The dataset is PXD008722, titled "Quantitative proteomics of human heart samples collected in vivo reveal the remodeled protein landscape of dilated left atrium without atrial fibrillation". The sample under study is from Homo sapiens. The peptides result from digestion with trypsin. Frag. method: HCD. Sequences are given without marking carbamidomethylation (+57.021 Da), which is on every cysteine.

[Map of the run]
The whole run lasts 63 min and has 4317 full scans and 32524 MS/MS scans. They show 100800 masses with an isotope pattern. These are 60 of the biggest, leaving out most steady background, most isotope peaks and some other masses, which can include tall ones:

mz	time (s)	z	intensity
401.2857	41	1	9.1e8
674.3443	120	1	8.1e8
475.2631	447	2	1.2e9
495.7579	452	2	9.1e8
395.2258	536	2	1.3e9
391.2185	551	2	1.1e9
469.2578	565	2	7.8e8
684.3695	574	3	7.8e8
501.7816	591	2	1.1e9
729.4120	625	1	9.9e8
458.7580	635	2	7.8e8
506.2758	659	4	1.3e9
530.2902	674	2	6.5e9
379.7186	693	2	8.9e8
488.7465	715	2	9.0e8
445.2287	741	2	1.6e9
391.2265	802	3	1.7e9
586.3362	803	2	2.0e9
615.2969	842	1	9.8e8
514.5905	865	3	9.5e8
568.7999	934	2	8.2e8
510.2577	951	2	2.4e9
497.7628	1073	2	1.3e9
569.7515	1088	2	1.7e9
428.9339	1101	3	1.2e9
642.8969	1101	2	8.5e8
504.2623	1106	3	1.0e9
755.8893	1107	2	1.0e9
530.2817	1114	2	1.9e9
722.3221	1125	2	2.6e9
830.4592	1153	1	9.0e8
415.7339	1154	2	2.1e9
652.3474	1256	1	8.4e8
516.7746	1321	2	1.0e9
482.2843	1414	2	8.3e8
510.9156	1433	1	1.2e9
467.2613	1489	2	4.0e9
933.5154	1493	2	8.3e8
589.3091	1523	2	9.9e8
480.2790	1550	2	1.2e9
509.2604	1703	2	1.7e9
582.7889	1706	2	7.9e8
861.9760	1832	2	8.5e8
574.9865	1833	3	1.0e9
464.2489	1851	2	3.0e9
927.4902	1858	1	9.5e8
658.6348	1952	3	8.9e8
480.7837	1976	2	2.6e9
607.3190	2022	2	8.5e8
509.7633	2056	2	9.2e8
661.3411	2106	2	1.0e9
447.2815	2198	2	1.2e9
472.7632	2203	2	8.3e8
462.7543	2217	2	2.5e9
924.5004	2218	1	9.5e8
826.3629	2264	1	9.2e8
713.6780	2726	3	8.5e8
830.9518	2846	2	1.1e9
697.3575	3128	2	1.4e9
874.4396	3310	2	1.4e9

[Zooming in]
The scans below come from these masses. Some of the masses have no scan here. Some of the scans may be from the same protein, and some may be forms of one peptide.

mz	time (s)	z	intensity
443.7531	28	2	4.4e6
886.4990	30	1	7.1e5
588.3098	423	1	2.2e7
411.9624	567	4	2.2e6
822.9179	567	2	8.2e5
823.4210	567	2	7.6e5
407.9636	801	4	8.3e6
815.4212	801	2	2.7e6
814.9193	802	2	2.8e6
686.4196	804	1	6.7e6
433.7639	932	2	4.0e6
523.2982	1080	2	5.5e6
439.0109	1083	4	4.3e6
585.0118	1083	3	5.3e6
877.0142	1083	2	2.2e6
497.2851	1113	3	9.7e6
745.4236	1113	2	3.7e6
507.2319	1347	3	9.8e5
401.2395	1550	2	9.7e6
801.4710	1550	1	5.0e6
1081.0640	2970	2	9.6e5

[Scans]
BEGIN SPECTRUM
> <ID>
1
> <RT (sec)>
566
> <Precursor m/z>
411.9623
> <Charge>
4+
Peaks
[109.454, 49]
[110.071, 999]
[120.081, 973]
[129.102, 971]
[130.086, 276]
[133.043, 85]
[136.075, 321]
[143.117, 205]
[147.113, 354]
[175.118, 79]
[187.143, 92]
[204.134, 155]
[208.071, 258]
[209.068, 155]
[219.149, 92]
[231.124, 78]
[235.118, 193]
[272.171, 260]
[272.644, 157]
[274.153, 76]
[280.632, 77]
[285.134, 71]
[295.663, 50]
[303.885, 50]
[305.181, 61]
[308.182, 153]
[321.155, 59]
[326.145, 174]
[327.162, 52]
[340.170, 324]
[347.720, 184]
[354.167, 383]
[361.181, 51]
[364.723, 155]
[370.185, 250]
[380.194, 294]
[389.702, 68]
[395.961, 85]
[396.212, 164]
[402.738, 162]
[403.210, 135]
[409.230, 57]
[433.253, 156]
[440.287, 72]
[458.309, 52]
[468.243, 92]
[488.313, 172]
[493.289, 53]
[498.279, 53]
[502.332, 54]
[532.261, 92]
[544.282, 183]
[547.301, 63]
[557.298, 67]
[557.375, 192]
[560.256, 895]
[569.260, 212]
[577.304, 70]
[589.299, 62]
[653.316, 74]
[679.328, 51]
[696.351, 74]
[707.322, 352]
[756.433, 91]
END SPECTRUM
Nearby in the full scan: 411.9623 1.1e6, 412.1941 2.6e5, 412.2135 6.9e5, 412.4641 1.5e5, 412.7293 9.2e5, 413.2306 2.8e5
Rank 1: SRKGDVLHM[+15.9949]HYTGK (90%)
Protein: Peptidyl-prolyl cis-trans isomerase FKBP2 (FKBP2, P26885)
Marked peaks: y1 +K = 147.113 | y2 +G = 204.134 | y3 +T = 305.181 | y4 +Y = 468.243 | b5 = 544.282 | b5 2+ = 272.644 | b7 +VL = 756.433 | b10 2+ +HM[+15.9949]H = 589.299 | y1-H2O = 129.102 | y1-NH3 = 130.086 | p-CH4SO 4+ = 395.961 | Imm-H = 110.071 | Imm-Y = 136.075

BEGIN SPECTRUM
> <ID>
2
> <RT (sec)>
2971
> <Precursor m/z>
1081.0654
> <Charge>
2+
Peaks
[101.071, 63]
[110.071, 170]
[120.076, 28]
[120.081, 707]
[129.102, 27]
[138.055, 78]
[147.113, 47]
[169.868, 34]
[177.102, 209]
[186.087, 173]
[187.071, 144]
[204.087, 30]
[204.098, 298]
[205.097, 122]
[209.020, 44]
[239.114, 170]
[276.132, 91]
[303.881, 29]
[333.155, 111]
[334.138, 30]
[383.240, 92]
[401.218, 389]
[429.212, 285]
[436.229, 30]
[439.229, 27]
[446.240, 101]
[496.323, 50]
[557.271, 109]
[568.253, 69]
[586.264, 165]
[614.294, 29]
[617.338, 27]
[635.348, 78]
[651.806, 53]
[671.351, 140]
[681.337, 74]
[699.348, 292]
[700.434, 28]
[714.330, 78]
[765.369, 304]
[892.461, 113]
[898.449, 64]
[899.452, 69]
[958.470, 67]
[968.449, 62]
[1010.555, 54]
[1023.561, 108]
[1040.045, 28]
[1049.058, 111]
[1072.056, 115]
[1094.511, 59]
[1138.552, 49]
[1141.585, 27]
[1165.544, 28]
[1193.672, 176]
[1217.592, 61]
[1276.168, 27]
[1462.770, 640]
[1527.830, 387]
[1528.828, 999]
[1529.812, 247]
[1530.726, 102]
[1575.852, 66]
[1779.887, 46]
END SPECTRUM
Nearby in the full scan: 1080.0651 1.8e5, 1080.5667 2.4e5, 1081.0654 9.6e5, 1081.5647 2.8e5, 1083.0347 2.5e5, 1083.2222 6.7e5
Rank 1: HTVTM[+15.9949]IPGDGIGPELMLHVK (99%)
Protein: Isocitrate dehydrogenase [NAD] subunit gamma, mitochondrial (IDH3G, P51553)
Marked peaks: y1 +K = 147.113 | y3 +HV = 383.240 | y4 +L = 496.323 | y9 = 1023.561 | y11 +GI = 1193.672 | y14 +PGD = 1462.770 | y15 +I = 1575.852 | b2 +HT = 239.114 | b4 +VT = 439.229 | b5 +M[+15.9949] = 586.264 | b6 +I = 699.348 | b9 +PGD = 968.449 | b11 +GI = 1138.552 | b18 2+ = 958.470 | y1-H2O = 129.102 | b5-H2O = 568.253 | b6-CH4SO = 635.348 | b6-H2O = 681.337 | a6 = 671.351 | p-CH4SO 2+ = 1049.058 | p-H2O 2+ = 1072.056 | Imm-H = 110.071

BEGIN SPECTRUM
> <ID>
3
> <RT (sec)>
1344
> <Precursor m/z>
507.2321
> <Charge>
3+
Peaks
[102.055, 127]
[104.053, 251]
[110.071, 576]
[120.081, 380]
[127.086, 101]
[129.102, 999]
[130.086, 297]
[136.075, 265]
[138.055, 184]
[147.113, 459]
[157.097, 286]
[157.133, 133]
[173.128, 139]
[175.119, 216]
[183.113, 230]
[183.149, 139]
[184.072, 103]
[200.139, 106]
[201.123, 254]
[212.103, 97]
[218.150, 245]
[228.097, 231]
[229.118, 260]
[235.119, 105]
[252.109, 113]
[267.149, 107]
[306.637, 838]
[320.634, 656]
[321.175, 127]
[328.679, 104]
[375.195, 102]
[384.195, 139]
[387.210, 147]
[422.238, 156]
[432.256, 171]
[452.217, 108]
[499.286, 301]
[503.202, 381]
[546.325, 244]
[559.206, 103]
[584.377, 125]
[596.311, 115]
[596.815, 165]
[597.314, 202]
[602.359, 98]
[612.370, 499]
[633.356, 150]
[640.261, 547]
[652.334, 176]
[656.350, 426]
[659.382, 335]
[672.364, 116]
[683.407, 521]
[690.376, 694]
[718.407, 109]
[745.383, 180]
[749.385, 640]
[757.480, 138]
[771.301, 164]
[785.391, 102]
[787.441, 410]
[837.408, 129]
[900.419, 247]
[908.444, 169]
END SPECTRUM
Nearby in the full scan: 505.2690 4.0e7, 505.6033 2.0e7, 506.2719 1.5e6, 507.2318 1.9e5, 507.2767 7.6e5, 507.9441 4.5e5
Rank 1: RACDHMPSLMSSK (99%)
Protein: Plasmalemma vesicle-associated protein (PLVAP, Q9BX97)
Marked peaks: y1 +K = 147.113 | y3 +SS = 321.175 | y4 +M = 452.217 | y6 +SL = 652.334 | y7 +P = 749.385 | y7 2+ = 375.195 | b4 = 503.202 | b5 +H = 640.261 | b5 2+ = 320.634 | b6 +M = 771.301 | y1-H2O = 129.102 | y1-NH3 = 130.086 | Imm-M = 104.053 | Imm-H = 110.071
Likely also present: KAEIGIAM[+15.9949]GSGTAVAK, 3+, precursor 507.28. Ions: b2 = 200.139 | y2 = 218.150 | b5 = 499.286 | y6 = 546.325 | b6 = 612.370 | y7 = 633.356 | b7 = 683.407 | y8 = 690.376 | y9 = 837.408 | y10 = 908.444

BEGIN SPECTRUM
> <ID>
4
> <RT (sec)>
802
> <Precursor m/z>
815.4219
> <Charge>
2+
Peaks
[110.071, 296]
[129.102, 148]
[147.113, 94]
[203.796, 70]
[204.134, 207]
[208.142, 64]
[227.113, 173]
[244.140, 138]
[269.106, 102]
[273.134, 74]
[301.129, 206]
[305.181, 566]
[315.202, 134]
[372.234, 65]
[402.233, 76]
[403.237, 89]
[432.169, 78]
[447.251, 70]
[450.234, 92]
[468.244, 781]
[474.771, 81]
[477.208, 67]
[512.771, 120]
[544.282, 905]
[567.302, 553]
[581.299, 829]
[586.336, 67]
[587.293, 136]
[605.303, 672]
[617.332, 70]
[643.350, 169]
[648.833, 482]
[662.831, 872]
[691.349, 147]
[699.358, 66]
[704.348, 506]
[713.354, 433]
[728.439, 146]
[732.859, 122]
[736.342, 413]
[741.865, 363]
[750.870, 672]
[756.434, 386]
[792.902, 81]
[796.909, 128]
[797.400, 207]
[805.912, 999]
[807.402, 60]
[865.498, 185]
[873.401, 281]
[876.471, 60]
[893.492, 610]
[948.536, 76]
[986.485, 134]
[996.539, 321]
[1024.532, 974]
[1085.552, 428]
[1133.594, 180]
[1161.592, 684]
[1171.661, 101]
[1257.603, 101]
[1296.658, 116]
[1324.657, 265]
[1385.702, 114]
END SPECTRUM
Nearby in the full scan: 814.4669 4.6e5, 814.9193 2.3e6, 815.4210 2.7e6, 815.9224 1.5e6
Rank 1: SRKGDVLHMHYTGK as its M+1 isotope (99%)
Protein: Peptidyl-prolyl cis-trans isomerase FKBP2 (FKBP2, P26885)
Marked peaks: y1 +K = 147.113 | y2 +G = 204.134 | y3 +T = 305.181 | y4 +Y = 468.244 | y5 +H = 605.303 | y6 +M = 736.342 | y7 +H = 873.401 | y8 +L = 986.485 | y9 +V = 1085.552 | y11 +GD = 1257.603 | y12 +K = 1385.702 | b2 +SR = 244.140 | b3 +K = 372.234 | b5 +GD = 544.282 | b6 +V = 643.350 | b7 +L = 756.434 | b8 +H = 893.492 | b8 2+ = 447.251 | b9 +M = 1024.532 | b9 2+ = 512.771 | b10 +H = 1161.592 | b10 2+ = 581.299 | b11 +Y = 1324.657 | b11 2+ = 662.831 | b12 2+ +T = 713.354 | b13 2+ +G = 741.865 | y1-H2O = 129.102 | y4-H2O = 450.234 | y5-H2O = 587.293 | b2-NH3 = 227.113 | b8-NH3 = 876.471 | b12-H2O 2+ = 704.348 | b13-H2O 2+ = 732.859 | a7 = 728.439 | a8 = 865.498 | a9 = 996.539 | a10 = 1133.594 | a11 = 1296.658 | p-H2O 2+ = 805.912 | int. HM = 269.106 | int. HY-CO = 273.134 | int. HY = 301.129 | int. MHY = 432.169 | Imm-H = 110.071

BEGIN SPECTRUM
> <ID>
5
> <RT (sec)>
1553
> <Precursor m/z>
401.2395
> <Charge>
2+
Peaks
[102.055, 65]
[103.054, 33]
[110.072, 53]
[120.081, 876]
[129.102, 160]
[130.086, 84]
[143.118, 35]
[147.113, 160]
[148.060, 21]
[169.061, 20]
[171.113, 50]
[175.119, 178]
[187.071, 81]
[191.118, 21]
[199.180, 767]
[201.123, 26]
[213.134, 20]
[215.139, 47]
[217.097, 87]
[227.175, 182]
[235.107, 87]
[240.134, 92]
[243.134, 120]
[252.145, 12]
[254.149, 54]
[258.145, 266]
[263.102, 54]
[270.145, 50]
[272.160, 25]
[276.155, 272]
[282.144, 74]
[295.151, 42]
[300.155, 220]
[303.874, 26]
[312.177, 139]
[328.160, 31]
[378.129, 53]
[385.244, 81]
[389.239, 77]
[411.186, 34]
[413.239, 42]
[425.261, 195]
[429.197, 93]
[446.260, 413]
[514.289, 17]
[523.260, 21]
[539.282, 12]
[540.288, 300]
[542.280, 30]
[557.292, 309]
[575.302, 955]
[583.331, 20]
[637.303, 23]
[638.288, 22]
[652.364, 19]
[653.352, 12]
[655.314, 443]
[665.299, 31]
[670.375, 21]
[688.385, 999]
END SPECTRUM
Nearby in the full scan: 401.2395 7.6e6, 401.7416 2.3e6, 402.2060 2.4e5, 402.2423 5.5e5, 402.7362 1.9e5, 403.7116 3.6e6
Rank 1: ILEGLEK (99%)
Protein: Microtubule-associated protein 1B (MAP1B, P46821) (or a close relative)
Marked peaks: y1 +K = 147.113 | y2 +E = 276.155 | y3 +L = 389.239 | y4 +G = 446.260 | y5 +E = 575.302 | y6 +L = 688.385 | b2 +IL = 227.175 | b4 +EG = 413.239 | y1-H2O = 129.102 | y1-NH3 = 130.086 | y2-H2O = 258.145 | y5-H2O = 557.292 | y6-H2O = 670.375 | a2 = 199.180 | a4 = 385.244 | int. GL-CO = 143.118 | int. EG-H2O = 169.061 | int. GL = 171.113 | int. EG = 187.071 | int. LE-CO = 215.139 | int. LE = 243.134 | int. LEG-H2O = 282.144 | int. LEG = 300.155 | int. EGLE = 429.197 | Imm-E = 102.055

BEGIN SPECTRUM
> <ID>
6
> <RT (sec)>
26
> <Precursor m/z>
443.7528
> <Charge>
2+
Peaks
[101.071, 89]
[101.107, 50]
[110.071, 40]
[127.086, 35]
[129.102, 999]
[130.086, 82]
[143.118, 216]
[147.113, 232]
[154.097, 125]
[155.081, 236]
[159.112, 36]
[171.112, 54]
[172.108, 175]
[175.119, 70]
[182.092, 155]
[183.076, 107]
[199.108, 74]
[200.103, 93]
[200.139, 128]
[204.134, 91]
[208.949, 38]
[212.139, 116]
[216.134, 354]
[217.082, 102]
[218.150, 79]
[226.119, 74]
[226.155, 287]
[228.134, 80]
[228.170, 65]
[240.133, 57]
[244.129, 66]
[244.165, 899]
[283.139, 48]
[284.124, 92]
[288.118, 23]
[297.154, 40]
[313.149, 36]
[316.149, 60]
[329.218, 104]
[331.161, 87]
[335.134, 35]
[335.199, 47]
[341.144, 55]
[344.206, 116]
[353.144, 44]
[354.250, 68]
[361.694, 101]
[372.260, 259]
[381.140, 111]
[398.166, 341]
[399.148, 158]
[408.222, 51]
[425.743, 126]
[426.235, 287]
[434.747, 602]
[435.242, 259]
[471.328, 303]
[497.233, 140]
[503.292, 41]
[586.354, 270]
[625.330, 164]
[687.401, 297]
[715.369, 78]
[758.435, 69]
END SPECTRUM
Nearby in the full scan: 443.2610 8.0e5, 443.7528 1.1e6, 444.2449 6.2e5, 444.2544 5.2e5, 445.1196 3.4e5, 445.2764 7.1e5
Rank 1: QATDVKPK (99%)
Protein: Microtubule-associated protein 1B (MAP1B, P46821)
Marked peaks: y1 +K = 147.113 | y2 +P = 244.165 | y3 +K = 372.260 | y4 +V = 471.328 | y5 +D = 586.354 | y6 +T = 687.401 | y6 2+ = 344.206 | y7 +A = 758.435 | b2 +QA = 200.103 | y1-H2O = 129.102 | y1-NH3 = 130.086 | y2-H2O = 226.155 | y3-H2O = 354.250 | y6-H2O 2+ = 335.199 | b2-H2O = 182.092 | b2-NH3 = 183.076 | b3-H2O = 283.139 | b3-NH3 = 284.124 | b4-H2O = 398.166 | b4-NH3 = 399.148 | b5-H2O = 497.233 | b6-H2O = 625.330 | b7-H2O 2+ = 361.694 | a1 = 101.071 | a2 = 172.108 | p-H2O 2+ = 434.747 | p-NH3 2+ = 435.242 | int. TD = 217.082 | int. VK = 228.170 | int. ATD = 288.118 | int. TDV = 316.149 | Imm-K = 101.107

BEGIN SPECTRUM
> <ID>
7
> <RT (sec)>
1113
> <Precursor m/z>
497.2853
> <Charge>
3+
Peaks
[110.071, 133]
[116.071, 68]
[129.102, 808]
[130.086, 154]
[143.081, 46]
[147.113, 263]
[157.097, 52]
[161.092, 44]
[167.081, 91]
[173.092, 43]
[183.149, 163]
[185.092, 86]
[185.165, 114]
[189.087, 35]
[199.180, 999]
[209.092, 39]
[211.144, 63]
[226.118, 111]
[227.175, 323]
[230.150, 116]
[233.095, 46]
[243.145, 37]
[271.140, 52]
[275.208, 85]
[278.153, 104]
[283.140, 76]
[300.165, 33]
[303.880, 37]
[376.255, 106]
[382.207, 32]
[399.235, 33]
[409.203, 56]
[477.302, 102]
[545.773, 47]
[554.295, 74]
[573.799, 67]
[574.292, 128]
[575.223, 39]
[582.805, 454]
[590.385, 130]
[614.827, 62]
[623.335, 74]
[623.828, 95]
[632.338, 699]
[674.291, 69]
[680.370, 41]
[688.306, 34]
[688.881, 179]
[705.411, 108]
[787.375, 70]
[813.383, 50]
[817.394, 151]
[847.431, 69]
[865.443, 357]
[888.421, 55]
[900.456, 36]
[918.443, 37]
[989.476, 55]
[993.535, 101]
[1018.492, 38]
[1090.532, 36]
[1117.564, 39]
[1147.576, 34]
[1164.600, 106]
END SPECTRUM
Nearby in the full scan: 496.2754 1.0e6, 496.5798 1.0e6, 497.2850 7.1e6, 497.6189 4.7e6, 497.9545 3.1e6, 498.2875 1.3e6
Rank 1: LLVGNKCDLTTKK (99%)
Protein: Ras-related protein Rab-1A (RAB1A, P62820)
Marked peaks: y1 +K = 147.113 | y2 +K = 275.208 | y3 +T = 376.255 | y4 +T = 477.302 | y5 +L = 590.385 | y6 +D = 705.411 | y7 +C = 865.443 | y8 +K = 993.535 | y9 2+ +N = 554.295 | y10 +G = 1164.600 | y10 2+ = 582.805 | y11 2+ +V = 632.338 | y12 2+ +L = 688.881 | b2 +LL = 227.175 | b8 = 900.456 | y1-H2O = 129.102 | y1-NH3 = 130.086 | y4-H2O 2+ = 230.150 | y7-H2O = 847.431 | y10-NH3 = 1147.576 | y10-H2O 2+ = 573.799 | y10-NH3 2+ = 574.292 | y11-H2O 2+ = 623.335 | y11-NH3 2+ = 623.828 | y12-NH3 2+ = 680.370 | a2 = 199.180 | int. VG = 157.097 | int. NK = 243.145 | int. VGN = 271.140 | int. GNK = 300.165 | int. VGNK = 399.235

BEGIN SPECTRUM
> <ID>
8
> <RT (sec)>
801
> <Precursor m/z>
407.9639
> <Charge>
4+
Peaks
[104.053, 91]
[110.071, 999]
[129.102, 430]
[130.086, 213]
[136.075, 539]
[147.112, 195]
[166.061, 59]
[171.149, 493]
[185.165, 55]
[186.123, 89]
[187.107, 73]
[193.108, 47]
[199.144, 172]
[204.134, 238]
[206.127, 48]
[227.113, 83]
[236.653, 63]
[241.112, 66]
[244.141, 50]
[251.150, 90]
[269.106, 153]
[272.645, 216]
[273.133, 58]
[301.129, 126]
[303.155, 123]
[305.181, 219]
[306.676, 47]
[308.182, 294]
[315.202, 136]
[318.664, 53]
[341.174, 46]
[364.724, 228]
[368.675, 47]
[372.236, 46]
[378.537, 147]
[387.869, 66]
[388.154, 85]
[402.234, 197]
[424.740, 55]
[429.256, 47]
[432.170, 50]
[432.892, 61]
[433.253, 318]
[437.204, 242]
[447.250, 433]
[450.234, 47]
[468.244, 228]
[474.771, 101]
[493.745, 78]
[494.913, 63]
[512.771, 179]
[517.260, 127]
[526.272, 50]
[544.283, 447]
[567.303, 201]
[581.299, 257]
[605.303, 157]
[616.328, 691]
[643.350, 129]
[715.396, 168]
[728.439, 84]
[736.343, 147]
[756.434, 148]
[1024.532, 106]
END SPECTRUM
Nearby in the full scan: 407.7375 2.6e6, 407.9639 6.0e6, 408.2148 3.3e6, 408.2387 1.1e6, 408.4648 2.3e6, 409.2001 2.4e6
Against scan 1, the neutral mass is about 15.99 Da lighter. Shared peaks include that scan's b5, b5 2+, b7, y1, y2, y3 and y4. Moved by the same mass, divided by the ion's charge: scan 1's b10 2+ to 581.299.
Rank 1: SRKGDVLHMHYTGK (99%)
Protein: Peptidyl-prolyl cis-trans isomerase FKBP2 (FKBP2, P26885)
Marked peaks: y1 +K = 147.112 | y2 +G = 204.134 | y3 +T = 305.181 | y4 +Y = 468.244 | y5 +H = 605.303 | y5 2+ = 303.155 | y6 +M = 736.343 | y6 2+ = 368.675 | y7 2+ +H = 437.204 | y8 2+ +L = 493.745 | b2 +SR = 244.141 | b3 +K = 372.236 | b4 +G = 429.256 | b5 +D = 544.283 | b5 2+ = 272.645 | b6 +V = 643.350 | b7 +L = 756.434 | b8 2+ +H = 447.250 | b9 +M = 1024.532 | b9 2+ = 512.771 | b10 2+ +H = 581.299 | b10 3+ = 387.869 | b13 3+ +YTG = 494.913 | y1-H2O = 129.102 | y1-NH3 = 130.086 | y2-H2O = 186.123 | y2-NH3 = 187.107 | y4-H2O = 450.234 | b2-NH3 = 227.113 | b4-H2O 2+ = 206.127 | b5-H2O = 526.272 | a7 = 728.439 | int. HM-CO = 241.112 | int. LH = 251.150 | int. HM = 269.106 | int. HY-CO = 273.133 | int. HY = 301.129 | int. MHY = 432.170 | Imm-M = 104.053 | Imm-H = 110.071 | Imm-Y = 136.075

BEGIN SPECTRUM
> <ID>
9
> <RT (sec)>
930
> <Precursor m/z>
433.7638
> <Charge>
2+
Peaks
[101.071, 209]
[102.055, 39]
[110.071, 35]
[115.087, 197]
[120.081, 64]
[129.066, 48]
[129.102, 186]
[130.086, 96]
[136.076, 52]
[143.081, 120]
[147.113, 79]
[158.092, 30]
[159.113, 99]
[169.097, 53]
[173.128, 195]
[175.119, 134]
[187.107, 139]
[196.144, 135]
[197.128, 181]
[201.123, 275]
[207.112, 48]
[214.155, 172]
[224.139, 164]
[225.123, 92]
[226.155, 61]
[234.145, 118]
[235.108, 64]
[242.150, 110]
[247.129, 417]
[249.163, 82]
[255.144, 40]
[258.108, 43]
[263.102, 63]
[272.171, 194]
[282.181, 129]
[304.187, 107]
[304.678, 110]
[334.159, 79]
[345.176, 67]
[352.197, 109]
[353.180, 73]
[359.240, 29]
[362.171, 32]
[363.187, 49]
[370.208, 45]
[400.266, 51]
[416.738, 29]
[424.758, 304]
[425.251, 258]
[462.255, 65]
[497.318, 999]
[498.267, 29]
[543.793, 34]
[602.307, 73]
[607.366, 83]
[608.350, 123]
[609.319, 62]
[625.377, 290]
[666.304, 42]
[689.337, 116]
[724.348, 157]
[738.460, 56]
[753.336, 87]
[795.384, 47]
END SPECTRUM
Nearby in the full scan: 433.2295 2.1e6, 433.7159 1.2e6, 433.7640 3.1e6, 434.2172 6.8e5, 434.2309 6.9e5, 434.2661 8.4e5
Rank 1: QLQPKPR (99%)
Protein: Hydroxysteroid dehydrogenase-like protein 2 (HSDL2, Q6YN16)
Marked peaks: y1 +R = 175.119 | y2 +P = 272.171 | y3 +K = 400.266 | y4 +P = 497.318 | y4 2+ = 249.163 | y5 +Q = 625.377 | y6 +L = 738.460 | b2 +QL = 242.150 | b3 +Q = 370.208 | y1-NH3 = 158.092 | y2-NH3 = 255.144 | y5-NH3 = 608.350 | y5-NH3 2+ = 304.678 | b2-H2O = 224.139 | b2-NH3 = 225.123 | b3-H2O = 352.197 | b3-NH3 = 353.180 | a1 = 101.071 | a2 = 214.155 | p-H2O 2+ = 424.758 | p-NH3 2+ = 425.251 | int. PK = 226.155

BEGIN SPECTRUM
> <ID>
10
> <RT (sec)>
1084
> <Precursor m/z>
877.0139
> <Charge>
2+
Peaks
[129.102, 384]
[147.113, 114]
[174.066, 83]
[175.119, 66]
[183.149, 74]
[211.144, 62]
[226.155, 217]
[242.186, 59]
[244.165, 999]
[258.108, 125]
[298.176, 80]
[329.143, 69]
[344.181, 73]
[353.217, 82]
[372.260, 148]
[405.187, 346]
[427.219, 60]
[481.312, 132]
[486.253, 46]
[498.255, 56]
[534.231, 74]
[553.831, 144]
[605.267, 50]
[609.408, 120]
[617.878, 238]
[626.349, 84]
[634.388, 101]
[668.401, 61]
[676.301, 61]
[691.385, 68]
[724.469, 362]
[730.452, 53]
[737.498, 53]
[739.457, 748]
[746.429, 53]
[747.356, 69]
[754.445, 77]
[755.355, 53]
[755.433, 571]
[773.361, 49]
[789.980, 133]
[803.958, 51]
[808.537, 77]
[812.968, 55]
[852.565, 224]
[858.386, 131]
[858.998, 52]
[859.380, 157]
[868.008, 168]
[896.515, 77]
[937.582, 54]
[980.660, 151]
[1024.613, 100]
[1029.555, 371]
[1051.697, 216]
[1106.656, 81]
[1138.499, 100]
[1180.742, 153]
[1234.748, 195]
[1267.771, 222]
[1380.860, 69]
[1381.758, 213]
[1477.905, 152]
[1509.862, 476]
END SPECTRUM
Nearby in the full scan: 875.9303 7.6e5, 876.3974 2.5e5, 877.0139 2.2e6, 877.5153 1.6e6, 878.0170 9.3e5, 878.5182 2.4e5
Rank 1: SSTPLSEAKKPAALKPK (99%)
Protein: Microtubule-associated protein 1B (MAP1B, P46821)
Marked peaks: y1 +K = 147.113 | y2 +P = 244.165 | y3 +K = 372.260 | y7 = 724.469 | y8 +K = 852.565 | y9 +K = 980.660 | y10 +A = 1051.697 | y11 +E = 1180.742 | y12 +S = 1267.771 | y12 2+ = 634.388 | y13 +L = 1380.860 | y14 +P = 1477.905 | y14 2+ = 739.457 | y15 2+ +T = 789.980 | b5 = 486.253 | b8 +SEA = 773.361 | b10 +KK = 1029.555 | b14 = 1381.758 | b14 2+ = 691.385 | b15 +K = 1509.862 | b15 2+ = 755.433 | b16 2+ +P = 803.958 | y1-H2O = 129.102 | y2-H2O = 226.155 | y14-H2O 2+ = 730.452 | b3-H2O = 258.108 | b8-H2O = 755.355 | b15-H2O 2+ = 746.429 | p-H2O 2+ = 868.008 | int. PL-CO = 183.149 | int. PL = 211.144 | int. LK = 242.186 | int. PLS = 298.176 | int. PAAL = 353.217 | int. PLSE = 427.219 | int. PAALK = 481.312 | int. PLSEA = 498.255 | int. PLSEAK = 626.349

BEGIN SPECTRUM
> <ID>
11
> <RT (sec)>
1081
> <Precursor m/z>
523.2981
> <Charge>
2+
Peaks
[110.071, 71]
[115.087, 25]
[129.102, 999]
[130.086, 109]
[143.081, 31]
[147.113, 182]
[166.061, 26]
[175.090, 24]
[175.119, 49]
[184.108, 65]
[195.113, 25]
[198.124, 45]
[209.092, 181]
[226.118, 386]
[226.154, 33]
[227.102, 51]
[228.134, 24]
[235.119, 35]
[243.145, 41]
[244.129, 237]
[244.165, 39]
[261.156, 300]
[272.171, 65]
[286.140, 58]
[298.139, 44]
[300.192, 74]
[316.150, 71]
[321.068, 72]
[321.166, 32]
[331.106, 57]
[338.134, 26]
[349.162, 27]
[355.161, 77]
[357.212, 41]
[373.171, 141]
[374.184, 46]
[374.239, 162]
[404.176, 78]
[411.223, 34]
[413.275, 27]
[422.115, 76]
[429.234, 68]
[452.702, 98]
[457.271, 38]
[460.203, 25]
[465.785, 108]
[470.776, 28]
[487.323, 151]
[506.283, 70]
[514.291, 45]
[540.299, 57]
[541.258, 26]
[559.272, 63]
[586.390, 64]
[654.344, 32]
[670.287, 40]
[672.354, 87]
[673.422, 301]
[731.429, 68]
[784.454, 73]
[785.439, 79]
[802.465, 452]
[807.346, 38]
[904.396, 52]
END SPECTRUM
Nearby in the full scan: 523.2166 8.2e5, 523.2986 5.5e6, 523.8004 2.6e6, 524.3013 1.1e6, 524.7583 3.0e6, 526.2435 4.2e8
Rank 1: DKESVLLNK (99%)
Protein: Plasmalemma vesicle-associated protein (PLVAP, Q9BX97)
Marked peaks: y1 +K = 147.113 | y2 +N = 261.156 | y3 +L = 374.239 | y4 +L = 487.323 | y4 2+ = 244.165 | y5 +V = 586.390 | y6 +S = 673.422 | y7 +E = 802.465 | y8 2+ +K = 465.785 | b2 +DK = 244.129 | b3 +E = 373.171 | b4 +S = 460.203 | b5 +V = 559.272 | b6 +L = 672.354 | b7 +L = 785.439 | y1-H2O = 129.102 | y1-NH3 = 130.086 | y2-H2O = 243.145 | y3-NH3 = 357.212 | y7-H2O = 784.454 | y8-NH3 2+ = 457.271 | b2-H2O = 226.118 | b2-NH3 = 227.102 | b3-H2O = 355.161 | b5-H2O = 541.258 | b6-H2O = 654.344 | p-H2O 2+ = 514.291 | int. LN = 228.134 | int. ESV-H2O = 298.139 | int. SVL = 300.192 | int. ESV = 316.150 | int. SVLL = 413.275 | int. ESVL = 429.234

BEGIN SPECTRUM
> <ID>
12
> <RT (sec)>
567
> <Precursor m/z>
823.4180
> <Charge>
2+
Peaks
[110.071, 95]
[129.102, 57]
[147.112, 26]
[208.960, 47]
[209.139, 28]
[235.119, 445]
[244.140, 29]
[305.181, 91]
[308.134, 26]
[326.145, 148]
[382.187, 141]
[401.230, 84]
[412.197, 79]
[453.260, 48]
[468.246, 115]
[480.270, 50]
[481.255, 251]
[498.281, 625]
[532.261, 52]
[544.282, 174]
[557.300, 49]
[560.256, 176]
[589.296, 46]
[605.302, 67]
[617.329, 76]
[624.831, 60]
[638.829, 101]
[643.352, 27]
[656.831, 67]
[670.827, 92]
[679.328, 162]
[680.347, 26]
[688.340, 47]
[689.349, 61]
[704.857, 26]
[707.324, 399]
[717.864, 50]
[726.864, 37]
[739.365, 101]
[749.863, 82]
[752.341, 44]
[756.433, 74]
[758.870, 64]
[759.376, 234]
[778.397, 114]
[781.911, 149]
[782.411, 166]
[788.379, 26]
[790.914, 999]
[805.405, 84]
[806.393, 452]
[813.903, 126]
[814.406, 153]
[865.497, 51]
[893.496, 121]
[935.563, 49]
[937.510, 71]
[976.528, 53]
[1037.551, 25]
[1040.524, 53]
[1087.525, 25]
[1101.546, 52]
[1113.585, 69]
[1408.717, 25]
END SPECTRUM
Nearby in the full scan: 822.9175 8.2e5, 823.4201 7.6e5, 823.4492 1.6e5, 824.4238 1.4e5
Rank 1: SRKGDVLHM[+15.9949]HYTGK as its M+1 isotope (99%)
Protein: Peptidyl-prolyl cis-trans isomerase FKBP2 (FKBP2, P26885)
Marked peaks: y1 +K = 147.112 | y3 +TG = 305.181 | y4 +Y = 468.246 | y5 +H = 605.302 | y6 +M[+15.9949] = 752.341 | y9 +VLH = 1101.546 | b2 +SR = 244.140 | b5 +KGD = 544.282 | b6 +V = 643.352 | b7 +L = 756.433 | b8 +H = 893.496 | b9 +M[+15.9949] = 1040.524 | b10 2+ +H = 589.296 | b11 2+ +Y = 670.827 | b13 2+ +TG = 749.863 | y1-H2O = 129.102 | y6-CH4SO = 688.340 | y9-CH4SO = 1037.551 | b9-CH4SO = 976.528 | b10-CH4SO = 1113.585 | a8 = 865.497 | p-CH4SO 2+ = 790.914 | p-H2O 2+ = 813.903 | p-NH3 2+ = 814.406 | Imm-H = 110.071 | y6-CH4SO isotope = 689.349

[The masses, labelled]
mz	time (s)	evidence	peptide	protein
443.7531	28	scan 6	QATDVKPK	MAP1B
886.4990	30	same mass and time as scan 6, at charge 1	QATDVKPK	MAP1B
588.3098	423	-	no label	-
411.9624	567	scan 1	SRKGDVLHM[+15.9949]HYTGK	FKBP2
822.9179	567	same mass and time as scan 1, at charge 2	SRKGDVLHM[+15.9949]HYTGK	FKBP2
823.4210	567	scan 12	SRKGDVLHM[+15.9949]HYTGK as its M+1 isotope	FKBP2
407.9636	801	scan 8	SRKGDVLHMHYTGK	FKBP2
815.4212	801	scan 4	SRKGDVLHMHYTGK as its M+1 isotope	FKBP2
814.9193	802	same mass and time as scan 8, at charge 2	SRKGDVLHMHYTGK	FKBP2
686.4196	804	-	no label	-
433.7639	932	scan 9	QLQPKPR	HSDL2
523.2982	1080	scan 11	DKESVLLNK	PLVAP
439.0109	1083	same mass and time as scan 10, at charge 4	SSTPLSEAKKPAALKPK	MAP1B
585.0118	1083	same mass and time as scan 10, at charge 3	SSTPLSEAKKPAALKPK	MAP1B
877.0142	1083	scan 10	SSTPLSEAKKPAALKPK	MAP1B
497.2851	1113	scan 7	LLVGNKCDLTTKK	RAB1A
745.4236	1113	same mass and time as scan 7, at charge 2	LLVGNKCDLTTKK	RAB1A
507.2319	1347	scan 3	RACDHMPSLMSSK	PLVAP
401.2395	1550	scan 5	ILEGLEK	MAP1B (or a close relative)
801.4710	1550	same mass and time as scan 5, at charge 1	ILEGLEK	MAP1B (or a close relative)
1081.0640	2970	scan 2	HTVTM[+15.9949]IPGDGIGPELMLHVK	IDH3G

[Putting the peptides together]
- Scans 3 and 11: 2 peptides of Plasmalemma vesicle-associated protein (PLVAP, Q9BX97). These scans cover residues 182-190 and 270-282 of its 442 residues.
- Scans 5, 6 and 10: 3 peptides of Microtubule-associated protein 1B (MAP1B, P46821). These scans cover residues 498-504, 624-631 and 742-758 of its 2468 residues. 1 of the peptides could also come from a close relative.